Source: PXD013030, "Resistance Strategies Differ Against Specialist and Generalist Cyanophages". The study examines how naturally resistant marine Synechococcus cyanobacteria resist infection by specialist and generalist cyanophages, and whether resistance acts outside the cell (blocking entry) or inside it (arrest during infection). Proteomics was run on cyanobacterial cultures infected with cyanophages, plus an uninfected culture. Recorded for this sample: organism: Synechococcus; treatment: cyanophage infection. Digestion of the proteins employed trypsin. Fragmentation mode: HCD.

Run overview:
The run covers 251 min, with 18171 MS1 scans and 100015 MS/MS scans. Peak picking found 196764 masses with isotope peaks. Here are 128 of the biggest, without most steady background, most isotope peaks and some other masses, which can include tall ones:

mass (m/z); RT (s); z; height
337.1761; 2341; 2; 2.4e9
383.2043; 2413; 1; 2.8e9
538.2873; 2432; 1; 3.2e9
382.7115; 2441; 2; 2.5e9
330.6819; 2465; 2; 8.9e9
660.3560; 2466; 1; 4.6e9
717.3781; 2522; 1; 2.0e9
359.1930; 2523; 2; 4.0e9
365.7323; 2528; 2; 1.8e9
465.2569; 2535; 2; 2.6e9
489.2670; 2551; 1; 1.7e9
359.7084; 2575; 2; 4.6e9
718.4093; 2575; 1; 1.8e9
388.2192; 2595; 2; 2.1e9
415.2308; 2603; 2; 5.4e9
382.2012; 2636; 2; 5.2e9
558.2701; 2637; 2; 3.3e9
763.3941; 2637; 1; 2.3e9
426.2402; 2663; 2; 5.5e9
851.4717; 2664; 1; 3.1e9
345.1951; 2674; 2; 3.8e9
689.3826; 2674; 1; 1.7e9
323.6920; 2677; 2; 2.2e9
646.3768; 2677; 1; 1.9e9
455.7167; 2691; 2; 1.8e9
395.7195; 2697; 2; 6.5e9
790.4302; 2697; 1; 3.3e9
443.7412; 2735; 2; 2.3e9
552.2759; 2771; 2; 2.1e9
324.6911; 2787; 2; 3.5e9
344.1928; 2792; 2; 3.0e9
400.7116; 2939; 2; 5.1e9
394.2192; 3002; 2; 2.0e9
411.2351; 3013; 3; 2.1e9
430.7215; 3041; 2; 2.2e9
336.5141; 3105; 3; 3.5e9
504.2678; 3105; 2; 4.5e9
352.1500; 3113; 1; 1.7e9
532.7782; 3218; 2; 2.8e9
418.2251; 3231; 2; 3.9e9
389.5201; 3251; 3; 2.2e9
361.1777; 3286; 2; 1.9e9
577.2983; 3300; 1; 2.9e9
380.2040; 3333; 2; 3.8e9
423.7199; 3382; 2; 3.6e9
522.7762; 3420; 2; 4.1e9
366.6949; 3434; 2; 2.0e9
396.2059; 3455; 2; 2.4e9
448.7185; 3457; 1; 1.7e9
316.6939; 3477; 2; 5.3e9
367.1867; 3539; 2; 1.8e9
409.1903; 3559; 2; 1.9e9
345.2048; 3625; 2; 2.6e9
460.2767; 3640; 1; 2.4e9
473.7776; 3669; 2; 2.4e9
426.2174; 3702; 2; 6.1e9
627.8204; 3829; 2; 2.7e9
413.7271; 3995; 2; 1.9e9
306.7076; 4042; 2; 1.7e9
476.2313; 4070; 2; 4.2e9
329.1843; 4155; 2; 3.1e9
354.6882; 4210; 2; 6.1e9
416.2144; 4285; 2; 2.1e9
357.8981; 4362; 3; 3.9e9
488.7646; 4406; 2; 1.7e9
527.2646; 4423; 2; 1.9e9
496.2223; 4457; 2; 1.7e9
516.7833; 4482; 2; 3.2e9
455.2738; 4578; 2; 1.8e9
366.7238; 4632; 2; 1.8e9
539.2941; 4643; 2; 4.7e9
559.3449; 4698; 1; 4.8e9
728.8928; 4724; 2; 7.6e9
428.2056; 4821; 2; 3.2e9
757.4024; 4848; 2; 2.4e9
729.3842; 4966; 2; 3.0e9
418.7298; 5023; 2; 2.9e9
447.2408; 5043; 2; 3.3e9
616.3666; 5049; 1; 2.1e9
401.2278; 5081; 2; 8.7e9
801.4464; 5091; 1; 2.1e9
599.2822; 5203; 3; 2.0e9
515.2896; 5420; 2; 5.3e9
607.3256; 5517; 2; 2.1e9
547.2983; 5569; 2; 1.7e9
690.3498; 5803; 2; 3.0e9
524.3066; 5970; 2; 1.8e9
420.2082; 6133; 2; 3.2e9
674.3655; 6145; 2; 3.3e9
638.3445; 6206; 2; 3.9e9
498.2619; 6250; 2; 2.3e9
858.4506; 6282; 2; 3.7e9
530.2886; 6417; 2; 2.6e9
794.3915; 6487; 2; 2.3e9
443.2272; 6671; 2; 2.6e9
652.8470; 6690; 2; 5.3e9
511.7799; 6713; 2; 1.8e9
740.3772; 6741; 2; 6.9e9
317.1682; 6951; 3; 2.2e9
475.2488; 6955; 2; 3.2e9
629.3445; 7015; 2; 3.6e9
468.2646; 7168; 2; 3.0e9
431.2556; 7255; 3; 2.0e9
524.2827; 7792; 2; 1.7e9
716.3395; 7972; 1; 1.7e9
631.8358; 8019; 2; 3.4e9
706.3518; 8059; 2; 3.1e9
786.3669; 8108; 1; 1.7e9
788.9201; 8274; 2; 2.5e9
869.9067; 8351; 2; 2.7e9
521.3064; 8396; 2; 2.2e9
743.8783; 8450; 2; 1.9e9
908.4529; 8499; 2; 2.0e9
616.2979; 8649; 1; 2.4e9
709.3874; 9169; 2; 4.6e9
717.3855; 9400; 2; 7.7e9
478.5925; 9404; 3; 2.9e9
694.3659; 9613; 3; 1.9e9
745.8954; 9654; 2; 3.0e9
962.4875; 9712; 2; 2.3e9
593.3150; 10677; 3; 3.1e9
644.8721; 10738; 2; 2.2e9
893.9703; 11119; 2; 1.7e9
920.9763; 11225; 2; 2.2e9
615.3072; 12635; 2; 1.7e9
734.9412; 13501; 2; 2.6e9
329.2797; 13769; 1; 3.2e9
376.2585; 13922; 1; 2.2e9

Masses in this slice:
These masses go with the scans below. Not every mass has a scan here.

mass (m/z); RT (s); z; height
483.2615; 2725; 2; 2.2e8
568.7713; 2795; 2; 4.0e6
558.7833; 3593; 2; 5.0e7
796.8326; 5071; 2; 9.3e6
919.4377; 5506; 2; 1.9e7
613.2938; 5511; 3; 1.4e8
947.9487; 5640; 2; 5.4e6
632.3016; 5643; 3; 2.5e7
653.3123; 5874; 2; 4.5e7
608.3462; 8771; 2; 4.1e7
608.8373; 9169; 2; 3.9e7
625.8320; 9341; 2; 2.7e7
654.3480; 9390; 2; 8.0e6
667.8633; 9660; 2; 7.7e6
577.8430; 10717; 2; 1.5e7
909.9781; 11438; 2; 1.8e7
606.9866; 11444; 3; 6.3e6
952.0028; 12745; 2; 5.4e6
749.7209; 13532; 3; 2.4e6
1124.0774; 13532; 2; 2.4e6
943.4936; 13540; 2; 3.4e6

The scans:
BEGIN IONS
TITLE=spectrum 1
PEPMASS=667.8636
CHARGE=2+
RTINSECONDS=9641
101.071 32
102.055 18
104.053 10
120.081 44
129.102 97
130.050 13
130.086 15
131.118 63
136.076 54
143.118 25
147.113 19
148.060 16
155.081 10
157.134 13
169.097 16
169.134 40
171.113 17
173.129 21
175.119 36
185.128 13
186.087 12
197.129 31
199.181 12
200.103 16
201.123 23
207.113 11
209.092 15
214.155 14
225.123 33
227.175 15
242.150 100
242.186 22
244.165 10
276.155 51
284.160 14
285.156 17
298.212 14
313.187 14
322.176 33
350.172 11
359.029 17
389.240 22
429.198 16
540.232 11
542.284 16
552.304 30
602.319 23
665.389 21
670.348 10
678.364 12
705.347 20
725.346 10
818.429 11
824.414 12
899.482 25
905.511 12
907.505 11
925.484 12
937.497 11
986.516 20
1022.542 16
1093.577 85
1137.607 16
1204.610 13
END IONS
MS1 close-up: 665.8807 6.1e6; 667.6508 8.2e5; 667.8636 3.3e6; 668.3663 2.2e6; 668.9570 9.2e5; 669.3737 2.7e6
Explained peaks: b2 242.150, y9 1093.577, immonium Y 136.076, y2 276.155, b2-17 225.123, immonium Q 101.071, y4 552.304, y10-18^2+ 602.319, y3 389.240, y5 665.389, immonium E 102.055, y1 148.060, int ADEI 429.198, y8 1022.542, b3 313.187, a2 214.155, y1-18 130.050, y10-17 1204.610, b5-17 540.232, b6 670.348
Candidate sequences:
1) IQADEILYLKE: very strong, 99%

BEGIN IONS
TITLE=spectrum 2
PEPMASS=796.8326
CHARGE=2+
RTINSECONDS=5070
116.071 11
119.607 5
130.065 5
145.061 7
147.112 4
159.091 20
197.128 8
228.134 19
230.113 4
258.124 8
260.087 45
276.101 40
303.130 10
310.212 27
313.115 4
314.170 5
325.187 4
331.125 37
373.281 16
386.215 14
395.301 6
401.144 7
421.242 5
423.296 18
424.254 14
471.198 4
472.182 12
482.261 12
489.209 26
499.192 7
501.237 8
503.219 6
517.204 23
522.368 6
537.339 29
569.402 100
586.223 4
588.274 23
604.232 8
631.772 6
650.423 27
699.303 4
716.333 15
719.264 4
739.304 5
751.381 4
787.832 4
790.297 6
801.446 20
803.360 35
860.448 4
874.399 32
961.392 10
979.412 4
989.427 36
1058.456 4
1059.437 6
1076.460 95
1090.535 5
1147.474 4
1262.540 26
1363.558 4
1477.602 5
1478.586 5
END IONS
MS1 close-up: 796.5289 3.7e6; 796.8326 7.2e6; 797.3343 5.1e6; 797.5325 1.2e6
Explained peaks: y10 1076.460, b3 260.087, b4 331.125, y9 989.427, y7 803.360, y8 874.399, a5 489.209, y11 1262.540, b5 517.204, y5 588.274, immonium W 159.091, y6 716.333, y3 386.215, y1 116.071, a4 303.130, b6 604.232, y4 501.237, int AW 258.124, b5-18 499.192, b2 145.061, y11^2+ 631.772, y10-17 1059.437, b8 790.297, b14 1477.602, b14^2+ 739.304, b7 719.264, precursor-18^2+ 787.832, y10-18 1058.456, y6-17 699.303, b6-18 586.223, b13 1363.558, y2 230.113, b4-18 313.115
Candidate sequences:
1) SGDAWSDASQSDRNP: very strong, 99%

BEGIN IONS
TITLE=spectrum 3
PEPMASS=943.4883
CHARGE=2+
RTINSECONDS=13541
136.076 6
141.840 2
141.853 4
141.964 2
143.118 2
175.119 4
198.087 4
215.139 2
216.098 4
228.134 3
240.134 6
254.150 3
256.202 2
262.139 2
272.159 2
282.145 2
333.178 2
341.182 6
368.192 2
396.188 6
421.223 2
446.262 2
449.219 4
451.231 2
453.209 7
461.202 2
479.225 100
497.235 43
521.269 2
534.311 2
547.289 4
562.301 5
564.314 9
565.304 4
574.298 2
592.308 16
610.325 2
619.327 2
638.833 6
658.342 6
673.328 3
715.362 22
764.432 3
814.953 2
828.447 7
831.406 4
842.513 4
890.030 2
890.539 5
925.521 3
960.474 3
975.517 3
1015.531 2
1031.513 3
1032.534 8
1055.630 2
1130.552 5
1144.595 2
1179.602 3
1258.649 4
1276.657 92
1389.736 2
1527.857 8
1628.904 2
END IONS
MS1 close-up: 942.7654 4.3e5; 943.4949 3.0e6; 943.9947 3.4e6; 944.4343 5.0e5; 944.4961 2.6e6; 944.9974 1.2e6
Explained peaks: b5-18 479.225, y12 1276.657, b5 497.235, y7 715.362, b6-18 592.308, y10 1032.534, y8 828.447, y6 658.342, b4 396.188, y12^2+ 638.833, int PFGFI 562.301, int NT-18 198.087, y12-18 1258.649, int PFGF 449.219, int NT 216.098, a3 254.150, int IN 228.134, y11 1179.602, y9 975.517, y13 1389.736, b3 282.145, y3 333.178, int TI 215.139, y2 262.139, y4 446.262, int PFGFIG 619.327, b6 610.325, a4 368.192
Candidate sequences:
1) [-17.0265]-QGINTIPFGFIGPDLADK: very strong, 99%

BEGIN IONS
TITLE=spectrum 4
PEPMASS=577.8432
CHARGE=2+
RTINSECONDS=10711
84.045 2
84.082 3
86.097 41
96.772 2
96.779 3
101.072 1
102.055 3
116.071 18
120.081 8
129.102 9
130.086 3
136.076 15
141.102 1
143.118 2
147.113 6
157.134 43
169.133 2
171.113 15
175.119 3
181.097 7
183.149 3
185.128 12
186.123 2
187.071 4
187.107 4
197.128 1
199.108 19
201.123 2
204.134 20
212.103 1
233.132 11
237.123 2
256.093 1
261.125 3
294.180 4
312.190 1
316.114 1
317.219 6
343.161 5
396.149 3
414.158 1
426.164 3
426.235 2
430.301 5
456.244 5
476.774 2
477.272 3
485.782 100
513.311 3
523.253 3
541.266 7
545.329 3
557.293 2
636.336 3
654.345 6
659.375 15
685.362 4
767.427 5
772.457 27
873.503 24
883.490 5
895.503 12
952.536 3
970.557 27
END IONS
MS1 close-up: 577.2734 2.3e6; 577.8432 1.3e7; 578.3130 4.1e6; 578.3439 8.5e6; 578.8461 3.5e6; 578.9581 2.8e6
Explained peaks: y9^2+ 485.782, a2 157.134, immonium L/I 86.097, y7 772.457, y9 970.557, y8 873.503, y2 204.134, int PT 199.108, int IG 171.113, y6 659.375, b2 185.128, y1-18 129.102, int PT-18 181.097, y3 317.219, int PTINDL 654.345, y1 147.113, y4 430.301, int INDL 456.244, int IND 343.161, int LPT-18 294.180, y2-17 187.107, y1-17 130.086, y9-17^2+ 477.272, immonium K-17 84.082, y5 545.329, y9-18^2+ 476.774, int IG-28 143.118, y2-18 186.123, int PTIN 426.235, int LPT 312.190
Candidate sequences:
1) ALPTINDLIGK: very strong, 99%

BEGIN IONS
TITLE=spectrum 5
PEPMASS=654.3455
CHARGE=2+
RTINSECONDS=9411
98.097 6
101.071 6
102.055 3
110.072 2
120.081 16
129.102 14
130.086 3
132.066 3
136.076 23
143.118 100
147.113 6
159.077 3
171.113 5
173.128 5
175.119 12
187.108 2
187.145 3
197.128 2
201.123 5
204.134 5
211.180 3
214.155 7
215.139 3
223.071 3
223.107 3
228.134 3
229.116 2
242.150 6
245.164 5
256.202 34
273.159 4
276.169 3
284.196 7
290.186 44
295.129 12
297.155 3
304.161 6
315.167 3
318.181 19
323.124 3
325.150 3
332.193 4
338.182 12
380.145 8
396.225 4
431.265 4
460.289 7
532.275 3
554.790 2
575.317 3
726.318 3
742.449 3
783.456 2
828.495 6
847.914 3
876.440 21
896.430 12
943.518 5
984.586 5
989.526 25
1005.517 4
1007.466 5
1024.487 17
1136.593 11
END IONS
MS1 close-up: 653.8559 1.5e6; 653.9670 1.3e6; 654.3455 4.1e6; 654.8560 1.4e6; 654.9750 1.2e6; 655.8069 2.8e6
Explained peaks: a1 143.118, a2 256.202, immonium Y 136.076, y8 1024.487, y1 175.119, y2 338.182, y7 896.430, b2 284.196, int LQ-28 214.155, immonium Q 101.071, int LQ 242.150, int LD-28 201.123, y8-17 1007.466, b1 171.113, y5 726.318, int LD 229.116
Candidate sequences:
1) [+57.0215]-LLQGLC[+57.0215]LDYR: strong, 90%

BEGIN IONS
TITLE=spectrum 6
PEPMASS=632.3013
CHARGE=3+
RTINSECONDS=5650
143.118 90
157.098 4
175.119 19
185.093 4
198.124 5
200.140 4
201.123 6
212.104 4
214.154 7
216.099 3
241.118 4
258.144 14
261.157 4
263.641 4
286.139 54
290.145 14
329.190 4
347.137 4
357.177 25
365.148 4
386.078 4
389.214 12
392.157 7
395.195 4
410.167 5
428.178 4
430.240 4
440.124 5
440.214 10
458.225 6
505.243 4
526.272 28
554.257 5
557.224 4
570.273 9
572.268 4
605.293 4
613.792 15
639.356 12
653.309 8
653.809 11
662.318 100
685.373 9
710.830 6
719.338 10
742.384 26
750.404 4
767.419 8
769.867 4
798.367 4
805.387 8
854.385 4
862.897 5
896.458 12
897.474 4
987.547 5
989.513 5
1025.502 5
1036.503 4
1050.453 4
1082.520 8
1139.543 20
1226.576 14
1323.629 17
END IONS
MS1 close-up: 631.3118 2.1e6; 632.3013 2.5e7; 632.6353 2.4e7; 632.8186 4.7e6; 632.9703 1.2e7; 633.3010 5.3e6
Explained peaks: y12^2+ 662.318, a1 143.118, b2 286.139, y4 526.272, b3 357.177, y10 1139.543, y1 175.119, y12 1323.629, y11^2+ 613.792, y11 1226.576, a2 258.144, y2 290.145, y7 896.458, y3 389.214, y5 639.356, y12-17^2+ 653.809, b4-18 440.214, y13^2+ 719.338, y10^2+ 570.273, y12-18^2+ 653.309, y15^2+ 805.387, y9 1082.520, y6 767.419, y13-17^2+ 710.830, b4 458.225, y16^2+ 862.897, y8 1025.502, b5-18 554.257, y14^2+ 769.867, y16-17^2+ 854.385, int PSGGE 428.178, b5 572.268, int PS 185.093, int PSGGEE 557.224, int NP 212.104, int PS-28 157.098, y4^2+ 263.641, int TN 216.099
Candidate sequences:
1) [+57.0215]-LDATNPSGGEEQIHVDR: strong, 85%

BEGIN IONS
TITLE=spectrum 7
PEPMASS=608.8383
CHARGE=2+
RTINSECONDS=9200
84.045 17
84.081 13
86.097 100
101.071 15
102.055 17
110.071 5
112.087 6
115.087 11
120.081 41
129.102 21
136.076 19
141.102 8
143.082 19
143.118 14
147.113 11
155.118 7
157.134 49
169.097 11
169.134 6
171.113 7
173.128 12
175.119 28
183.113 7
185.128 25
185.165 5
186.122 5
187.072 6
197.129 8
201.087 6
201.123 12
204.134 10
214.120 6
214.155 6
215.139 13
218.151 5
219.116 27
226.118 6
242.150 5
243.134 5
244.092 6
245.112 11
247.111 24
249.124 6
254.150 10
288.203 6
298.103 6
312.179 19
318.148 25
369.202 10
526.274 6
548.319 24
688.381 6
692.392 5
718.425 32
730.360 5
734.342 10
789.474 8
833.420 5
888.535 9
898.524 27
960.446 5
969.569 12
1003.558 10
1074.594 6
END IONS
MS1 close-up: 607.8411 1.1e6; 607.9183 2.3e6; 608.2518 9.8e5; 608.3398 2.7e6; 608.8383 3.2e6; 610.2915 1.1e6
Explained peaks: immonium L/I 86.097, y6 718.425, y1 175.119, y4 548.319, b2 143.082, immonium Y 136.076, a2 115.087, y9 1003.558, y8 888.535, b3 214.120, immonium R-17 112.087, int AN[+0.9840]G 244.092, y10 1074.594, a3 186.122
Candidate sequences:
1) AAAN[+0.9840]GLGLPLYR: very strong, 99%

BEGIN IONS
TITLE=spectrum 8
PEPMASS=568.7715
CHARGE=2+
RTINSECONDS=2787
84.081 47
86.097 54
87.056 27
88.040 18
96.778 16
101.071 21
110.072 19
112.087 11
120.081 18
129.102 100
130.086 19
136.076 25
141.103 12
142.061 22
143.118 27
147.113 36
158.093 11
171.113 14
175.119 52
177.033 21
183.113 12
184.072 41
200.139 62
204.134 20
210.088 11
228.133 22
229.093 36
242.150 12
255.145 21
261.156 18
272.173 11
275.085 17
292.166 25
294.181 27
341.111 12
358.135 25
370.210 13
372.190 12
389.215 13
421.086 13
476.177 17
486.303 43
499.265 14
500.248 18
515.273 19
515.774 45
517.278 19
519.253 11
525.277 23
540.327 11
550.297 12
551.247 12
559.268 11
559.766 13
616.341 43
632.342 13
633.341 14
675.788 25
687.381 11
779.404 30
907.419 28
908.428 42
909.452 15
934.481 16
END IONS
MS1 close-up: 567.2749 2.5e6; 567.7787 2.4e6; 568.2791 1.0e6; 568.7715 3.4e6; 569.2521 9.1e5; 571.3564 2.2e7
Explained peaks: y1-18 129.102, immonium K-17 84.081, y5 616.341, y1 147.113, b2 229.093, y6 779.404, a1 87.056, b3 358.135, immonium Y 136.076, immonium Q 101.071, y4 517.278, y1-17 130.086, y2 261.156, y4-17 500.248, y4-18 499.265, y3 389.215, precursor-18^2+ 559.766, b3-17 341.111, y3-17 372.190, int YVQQ 519.253
Candidate sequences:
1) [+57.0215]-GNEYVQQNK: moderate, 70%

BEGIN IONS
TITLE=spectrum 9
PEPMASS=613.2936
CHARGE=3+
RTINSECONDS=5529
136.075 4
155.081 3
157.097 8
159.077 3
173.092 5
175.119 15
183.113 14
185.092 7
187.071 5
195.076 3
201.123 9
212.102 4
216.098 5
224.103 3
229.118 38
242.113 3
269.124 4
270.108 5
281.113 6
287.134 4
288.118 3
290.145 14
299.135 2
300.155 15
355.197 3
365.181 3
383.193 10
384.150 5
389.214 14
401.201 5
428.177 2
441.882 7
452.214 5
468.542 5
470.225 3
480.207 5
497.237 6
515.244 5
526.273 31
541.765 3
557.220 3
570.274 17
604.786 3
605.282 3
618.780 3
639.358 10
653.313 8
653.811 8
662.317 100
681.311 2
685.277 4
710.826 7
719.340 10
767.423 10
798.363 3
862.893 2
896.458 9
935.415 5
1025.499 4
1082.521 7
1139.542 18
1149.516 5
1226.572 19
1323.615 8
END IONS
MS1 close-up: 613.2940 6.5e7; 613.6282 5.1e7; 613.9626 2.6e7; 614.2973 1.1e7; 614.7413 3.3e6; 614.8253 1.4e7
Relative to scan 6, the neutral mass is about 57.02 Da lighter. Shared peaks include that scan's y8, y9, y10, y10^2+, y11, y12^2+, y13^2+ and y16^2+. Moved by the same mass: scan 6's b2 to 229.118, b3 to 300.155, b4 to 401.201, b5 to 515.244.
Explained peaks: y12^2+ 662.317, b2 229.118, y4 526.273, y11 1226.572, y10 1139.542, y10^2+ 570.274, y1 175.119, b3 300.155, y3 389.214, y2 290.145, y13^2+ 719.340, b4-18 383.193, y5 639.358, y7 896.458, a2 201.123, y12-18^2+ 13C 653.811, y12-18^2+ 653.313, int PS-28 157.097, y9 1082.521, int PS 185.092, y13-17^2+ 710.826, b5-18 497.237, int TN 216.098, int DA 187.071, b5 515.244, int DAT-18 270.108, b4 401.201, int AT 173.092, int NP 212.102, int ATN-18 269.124, int ATN 287.134, y8 1025.499, int DAT 288.118, y11-17^2+ 605.282, y11-18^2+ 604.786, int AT-18 155.081, int PSG 242.113, int DA-28 159.077, y9^2+ 541.765, int PSG-18 224.103, int PSGGEE 557.220, int PSGGE 428.177, int NPS 299.135, y16^2+ 862.893
Candidate sequences:
1) LDATNPSGGEEQIHVDR: very strong, 99%

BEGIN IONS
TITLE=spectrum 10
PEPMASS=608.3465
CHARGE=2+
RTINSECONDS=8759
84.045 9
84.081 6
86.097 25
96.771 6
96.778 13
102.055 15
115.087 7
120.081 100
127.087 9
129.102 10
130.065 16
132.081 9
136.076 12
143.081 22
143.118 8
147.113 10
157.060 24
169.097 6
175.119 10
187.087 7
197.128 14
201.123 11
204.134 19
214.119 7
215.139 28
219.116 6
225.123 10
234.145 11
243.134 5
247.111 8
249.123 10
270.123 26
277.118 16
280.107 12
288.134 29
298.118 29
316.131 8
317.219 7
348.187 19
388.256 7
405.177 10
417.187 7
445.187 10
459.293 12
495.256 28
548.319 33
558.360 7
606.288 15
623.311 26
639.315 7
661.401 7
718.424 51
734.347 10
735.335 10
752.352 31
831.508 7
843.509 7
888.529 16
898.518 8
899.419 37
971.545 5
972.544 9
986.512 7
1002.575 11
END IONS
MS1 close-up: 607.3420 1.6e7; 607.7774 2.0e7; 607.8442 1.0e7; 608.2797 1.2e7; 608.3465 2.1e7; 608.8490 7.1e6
Relative to scan 7, this peptide measures about 0.98 Da lighter. Shared peaks include that scan's b2, b3, y1, y4, y6 and y8. Moved by the same mass: scan 7's y9 to 1002.575.
Explained peaks: y6 718.424, y4 548.319, immonium L/I 86.097, b2 143.081, y8 888.529, immonium Y 136.076, y9 1002.575, y1 175.119, y7 831.508, b3 214.119, a2 115.087, y5 661.401
Candidate sequences:
1) AAANGLGLPLYR: very strong, 99%
Probably co-isolated: ELEGNLVAAIGK [z=2] - y1 147.113, y2 204.134, b2 243.134, y3 317.219, y4 388.256, y5 459.293, y6 558.360, y10 971.545

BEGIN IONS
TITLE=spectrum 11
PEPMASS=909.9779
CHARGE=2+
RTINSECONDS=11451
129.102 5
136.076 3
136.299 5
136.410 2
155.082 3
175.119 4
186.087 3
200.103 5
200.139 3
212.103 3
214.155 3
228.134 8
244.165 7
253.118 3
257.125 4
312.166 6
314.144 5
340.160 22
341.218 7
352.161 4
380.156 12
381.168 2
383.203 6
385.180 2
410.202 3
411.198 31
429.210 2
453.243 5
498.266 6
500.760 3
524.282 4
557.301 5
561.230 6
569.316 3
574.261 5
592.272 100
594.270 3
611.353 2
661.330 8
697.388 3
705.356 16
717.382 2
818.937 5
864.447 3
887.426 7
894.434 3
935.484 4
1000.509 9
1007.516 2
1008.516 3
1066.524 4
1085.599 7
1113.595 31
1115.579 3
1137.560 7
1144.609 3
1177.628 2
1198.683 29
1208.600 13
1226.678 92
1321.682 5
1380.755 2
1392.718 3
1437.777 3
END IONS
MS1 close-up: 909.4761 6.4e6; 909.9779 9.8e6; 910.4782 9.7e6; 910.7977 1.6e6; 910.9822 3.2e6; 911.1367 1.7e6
Explained peaks: y12 1208.600, b3 228.134, y2 244.165, y11 1137.560, b6 498.266, y13 1321.682, y1-18 129.102, y9 935.484, y10 1066.524, y14 1392.718, b5-17 410.202, y8 864.447, a3 200.139, y7 717.382, b7 611.353
Candidate sequences:
1) IGGAQAIAAMAFGTESVPK: strong, 90%

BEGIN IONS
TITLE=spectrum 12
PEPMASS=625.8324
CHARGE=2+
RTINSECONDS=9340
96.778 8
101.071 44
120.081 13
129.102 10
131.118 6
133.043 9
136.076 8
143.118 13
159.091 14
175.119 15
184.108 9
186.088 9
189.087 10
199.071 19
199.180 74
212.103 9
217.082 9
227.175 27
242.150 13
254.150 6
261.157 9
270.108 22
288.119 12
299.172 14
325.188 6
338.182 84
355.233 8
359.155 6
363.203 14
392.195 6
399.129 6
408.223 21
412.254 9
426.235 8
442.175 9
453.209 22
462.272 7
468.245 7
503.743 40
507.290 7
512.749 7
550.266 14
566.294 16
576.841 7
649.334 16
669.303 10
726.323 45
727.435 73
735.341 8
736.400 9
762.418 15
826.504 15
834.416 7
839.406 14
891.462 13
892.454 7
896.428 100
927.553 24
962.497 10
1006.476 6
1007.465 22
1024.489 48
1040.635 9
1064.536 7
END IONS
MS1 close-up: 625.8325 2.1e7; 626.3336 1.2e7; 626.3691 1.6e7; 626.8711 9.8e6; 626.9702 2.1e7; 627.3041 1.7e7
Relative to scan 5, this peptide measures about 57.03 Da lighter. Shared peaks include scan 5's y1, y2, y5, y7 and y8. Moved by the same mass: scan 5's b2 to 227.175.
Explained peaks: y7 896.428, y2 338.182, a2 199.180, y8 1024.489, y5 726.323, immonium Q 101.071, y8-18^2+ 503.743, b2 227.175, y3 453.209, y8-17 1007.465, y4 566.294, y1 175.119, y6 839.406, int LQG 299.172, int LQ 242.150, b4 412.254, immonium C(cam) 133.043, int QG 186.088, immonium Y 136.076, b3 355.233, y8^2+ 512.749, y8-18 1006.476
Candidate sequences:
1) LLQGLC[+57.0215]LDYR: very strong, 99%

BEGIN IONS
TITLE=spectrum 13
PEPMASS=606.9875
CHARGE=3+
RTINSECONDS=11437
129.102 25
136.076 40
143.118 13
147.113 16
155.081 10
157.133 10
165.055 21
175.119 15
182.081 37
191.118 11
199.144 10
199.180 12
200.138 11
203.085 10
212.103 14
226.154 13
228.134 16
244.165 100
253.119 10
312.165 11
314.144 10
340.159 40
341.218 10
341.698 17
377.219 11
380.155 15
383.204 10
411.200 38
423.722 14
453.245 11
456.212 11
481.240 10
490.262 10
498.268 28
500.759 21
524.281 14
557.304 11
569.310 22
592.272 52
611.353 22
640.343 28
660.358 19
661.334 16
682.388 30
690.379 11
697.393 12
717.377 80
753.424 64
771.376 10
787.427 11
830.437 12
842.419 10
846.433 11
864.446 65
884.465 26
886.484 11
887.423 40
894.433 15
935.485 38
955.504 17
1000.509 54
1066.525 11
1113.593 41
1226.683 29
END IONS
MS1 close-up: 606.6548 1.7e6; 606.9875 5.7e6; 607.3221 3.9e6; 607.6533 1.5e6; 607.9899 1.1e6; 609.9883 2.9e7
Same neutral mass as scan 11, in a different charge state and at about the same time. Shared peaks include that scan's b3, b6, b7, y2, y7, y8, y9 and y10.
Explained peaks: y2 244.165, y7 717.377, y8 864.446, b9 753.424, y9 935.485, b8 682.388, b6 498.268, b10 884.465, y1-18 129.102, b7 611.353, y6 660.358, b11 955.504, y1 147.113, b3 228.134, y8-18^2+ 423.722, a2 143.118, y2-18 226.154, y8-18 846.433, a3 200.138, y10 1066.525, b6-17 481.240, int GGAQ 314.144, int AM 203.085
Candidate sequences:
1) IGGAQAIAAMAFGTESVPK: very strong, 99%

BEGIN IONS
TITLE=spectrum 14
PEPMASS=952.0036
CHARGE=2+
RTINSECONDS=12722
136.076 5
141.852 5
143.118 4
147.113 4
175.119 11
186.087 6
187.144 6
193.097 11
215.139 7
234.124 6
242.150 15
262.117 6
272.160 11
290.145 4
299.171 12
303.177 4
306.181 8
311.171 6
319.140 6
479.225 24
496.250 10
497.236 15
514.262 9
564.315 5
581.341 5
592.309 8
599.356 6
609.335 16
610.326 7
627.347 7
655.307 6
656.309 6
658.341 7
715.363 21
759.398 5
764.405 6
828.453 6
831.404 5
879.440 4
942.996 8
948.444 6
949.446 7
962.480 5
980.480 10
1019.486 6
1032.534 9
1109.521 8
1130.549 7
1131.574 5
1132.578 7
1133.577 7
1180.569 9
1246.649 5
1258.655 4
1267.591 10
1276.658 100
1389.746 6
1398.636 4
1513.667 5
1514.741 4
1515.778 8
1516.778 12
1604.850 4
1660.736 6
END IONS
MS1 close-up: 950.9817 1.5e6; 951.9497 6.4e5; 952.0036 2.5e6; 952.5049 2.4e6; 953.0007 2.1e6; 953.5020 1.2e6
Relative to scan 3, this peptide measures about 17.03 Da heavier. Shared peaks include that scan's y6, y7, y8, y10, y12 and y13. Moved by the same mass: scan 3's b3 to 299.171, b5 to 514.262, b6 to 627.347.
Explained peaks: y12 1276.658, y7 715.363, b6-18 609.335, b5-17 497.236, b3 299.171, b5-18 496.250, y10 1032.534, b5 514.262, precursor-18^2+ 942.996, y6 658.341, int TI 215.139, b6 627.347, y8 828.453, b2 186.087, int TI-28 187.144, y13 1389.746, a6 599.356, y1 147.113, y12-18 1258.655
Candidate sequences:
1) QGINTIPFGFIGPDLADK: very strong, 99%

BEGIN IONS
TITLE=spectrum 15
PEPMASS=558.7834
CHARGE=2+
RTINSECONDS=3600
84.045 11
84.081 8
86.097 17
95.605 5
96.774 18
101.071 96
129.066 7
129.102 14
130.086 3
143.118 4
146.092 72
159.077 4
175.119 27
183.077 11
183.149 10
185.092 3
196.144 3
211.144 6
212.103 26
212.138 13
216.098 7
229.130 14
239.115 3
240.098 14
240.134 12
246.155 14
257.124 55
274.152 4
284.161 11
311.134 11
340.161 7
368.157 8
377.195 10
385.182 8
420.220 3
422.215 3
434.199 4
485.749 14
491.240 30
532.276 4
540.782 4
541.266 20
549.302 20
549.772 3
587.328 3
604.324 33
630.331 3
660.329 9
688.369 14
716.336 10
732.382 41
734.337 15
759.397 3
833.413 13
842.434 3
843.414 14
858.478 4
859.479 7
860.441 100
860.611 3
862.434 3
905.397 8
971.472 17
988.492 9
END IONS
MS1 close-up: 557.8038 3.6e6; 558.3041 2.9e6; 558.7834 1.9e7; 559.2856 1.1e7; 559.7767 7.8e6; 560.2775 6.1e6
Explained peaks: y7 860.441, a1 101.071, b2 257.124, y6 732.382, y5 604.324, y4 491.240, y1 175.119, y8-17 971.472, immonium L/I 86.097, b2-17 240.098, a2 229.130, y2 246.155, y7-17 843.414, immonium Q-17 84.045, y3 377.195, y8 988.492, b3 385.182, b3-17 368.157, b1 129.066, y7-17^2+ 422.215, precursor-18^2+ 549.772, b2-18 239.115
Candidate sequences:
1) [+57.0215]-AQQQLNMAR: moderate, 70%

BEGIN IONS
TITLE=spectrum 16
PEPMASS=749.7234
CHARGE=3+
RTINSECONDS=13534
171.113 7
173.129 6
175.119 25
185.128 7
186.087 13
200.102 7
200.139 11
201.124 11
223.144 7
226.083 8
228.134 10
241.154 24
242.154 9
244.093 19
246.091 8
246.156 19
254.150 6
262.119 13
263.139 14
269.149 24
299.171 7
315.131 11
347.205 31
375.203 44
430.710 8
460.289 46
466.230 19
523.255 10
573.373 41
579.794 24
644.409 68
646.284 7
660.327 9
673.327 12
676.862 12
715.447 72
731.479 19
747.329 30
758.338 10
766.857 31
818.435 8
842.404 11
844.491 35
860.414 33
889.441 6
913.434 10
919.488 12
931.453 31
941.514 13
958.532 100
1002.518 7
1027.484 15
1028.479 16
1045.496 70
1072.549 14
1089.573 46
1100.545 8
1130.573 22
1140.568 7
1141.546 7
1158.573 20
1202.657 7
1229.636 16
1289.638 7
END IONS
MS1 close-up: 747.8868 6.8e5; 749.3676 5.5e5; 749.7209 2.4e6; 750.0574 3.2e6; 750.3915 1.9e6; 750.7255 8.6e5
Explained peaks: y9 958.532, y7 715.447, b11 1045.496, y6 644.409, y10 1089.573, y4 460.289, y5 573.373, y8 844.491, b9 860.414, y3 347.205, b10 931.453, b8 747.329, y1 175.119, b12 1158.573, int NE 244.093, y2 246.156, b11-17 1028.479, b11-18 1027.484, y10-17 1072.549, y9-17 941.514, int AN 186.087, int NEA 315.131, b9-18 842.404, a3 228.134, b10-18 913.434, int MN 246.091, int NE-18 226.083, a2 171.113, b12-17 1141.546, int LA 185.128, b12-18 1140.568, y11 1202.657, int LAN 299.171
Candidate sequences:
1) TPGFTGADLANLMNEAAILTAR: very strong, 99%

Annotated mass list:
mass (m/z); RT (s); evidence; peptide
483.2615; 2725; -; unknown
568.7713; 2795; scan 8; [+57.0215]-GNEYVQQNK (uncertain)
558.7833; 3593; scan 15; [+57.0215]-AQQQLNMAR (uncertain)
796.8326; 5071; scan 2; SGDAWSDASQSDRNP
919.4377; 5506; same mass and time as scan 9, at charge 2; LDATNPSGGEEQIHVDR
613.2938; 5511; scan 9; LDATNPSGGEEQIHVDR
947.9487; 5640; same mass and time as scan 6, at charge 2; [+57.0215]-LDATNPSGGEEQIHVDR
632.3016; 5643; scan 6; [+57.0215]-LDATNPSGGEEQIHVDR
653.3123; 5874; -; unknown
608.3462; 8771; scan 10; AAANGLGLPLYR
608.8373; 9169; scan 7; AAAN[+0.9840]GLGLPLYR
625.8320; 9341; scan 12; LLQGLC[+57.0215]LDYR
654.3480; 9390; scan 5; [+57.0215]-LLQGLC[+57.0215]LDYR
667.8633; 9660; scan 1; IQADEILYLKE
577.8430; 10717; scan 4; ALPTINDLIGK
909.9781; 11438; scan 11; IGGAQAIAAMAFGTESVPK
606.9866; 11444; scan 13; IGGAQAIAAMAFGTESVPK
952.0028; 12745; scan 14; QGINTIPFGFIGPDLADK
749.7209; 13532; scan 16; TPGFTGADLANLMNEAAILTAR
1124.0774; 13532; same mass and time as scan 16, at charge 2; TPGFTGADLANLMNEAAILTAR
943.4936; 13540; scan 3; [-17.0265]-QGINTIPFGFIGPDLADK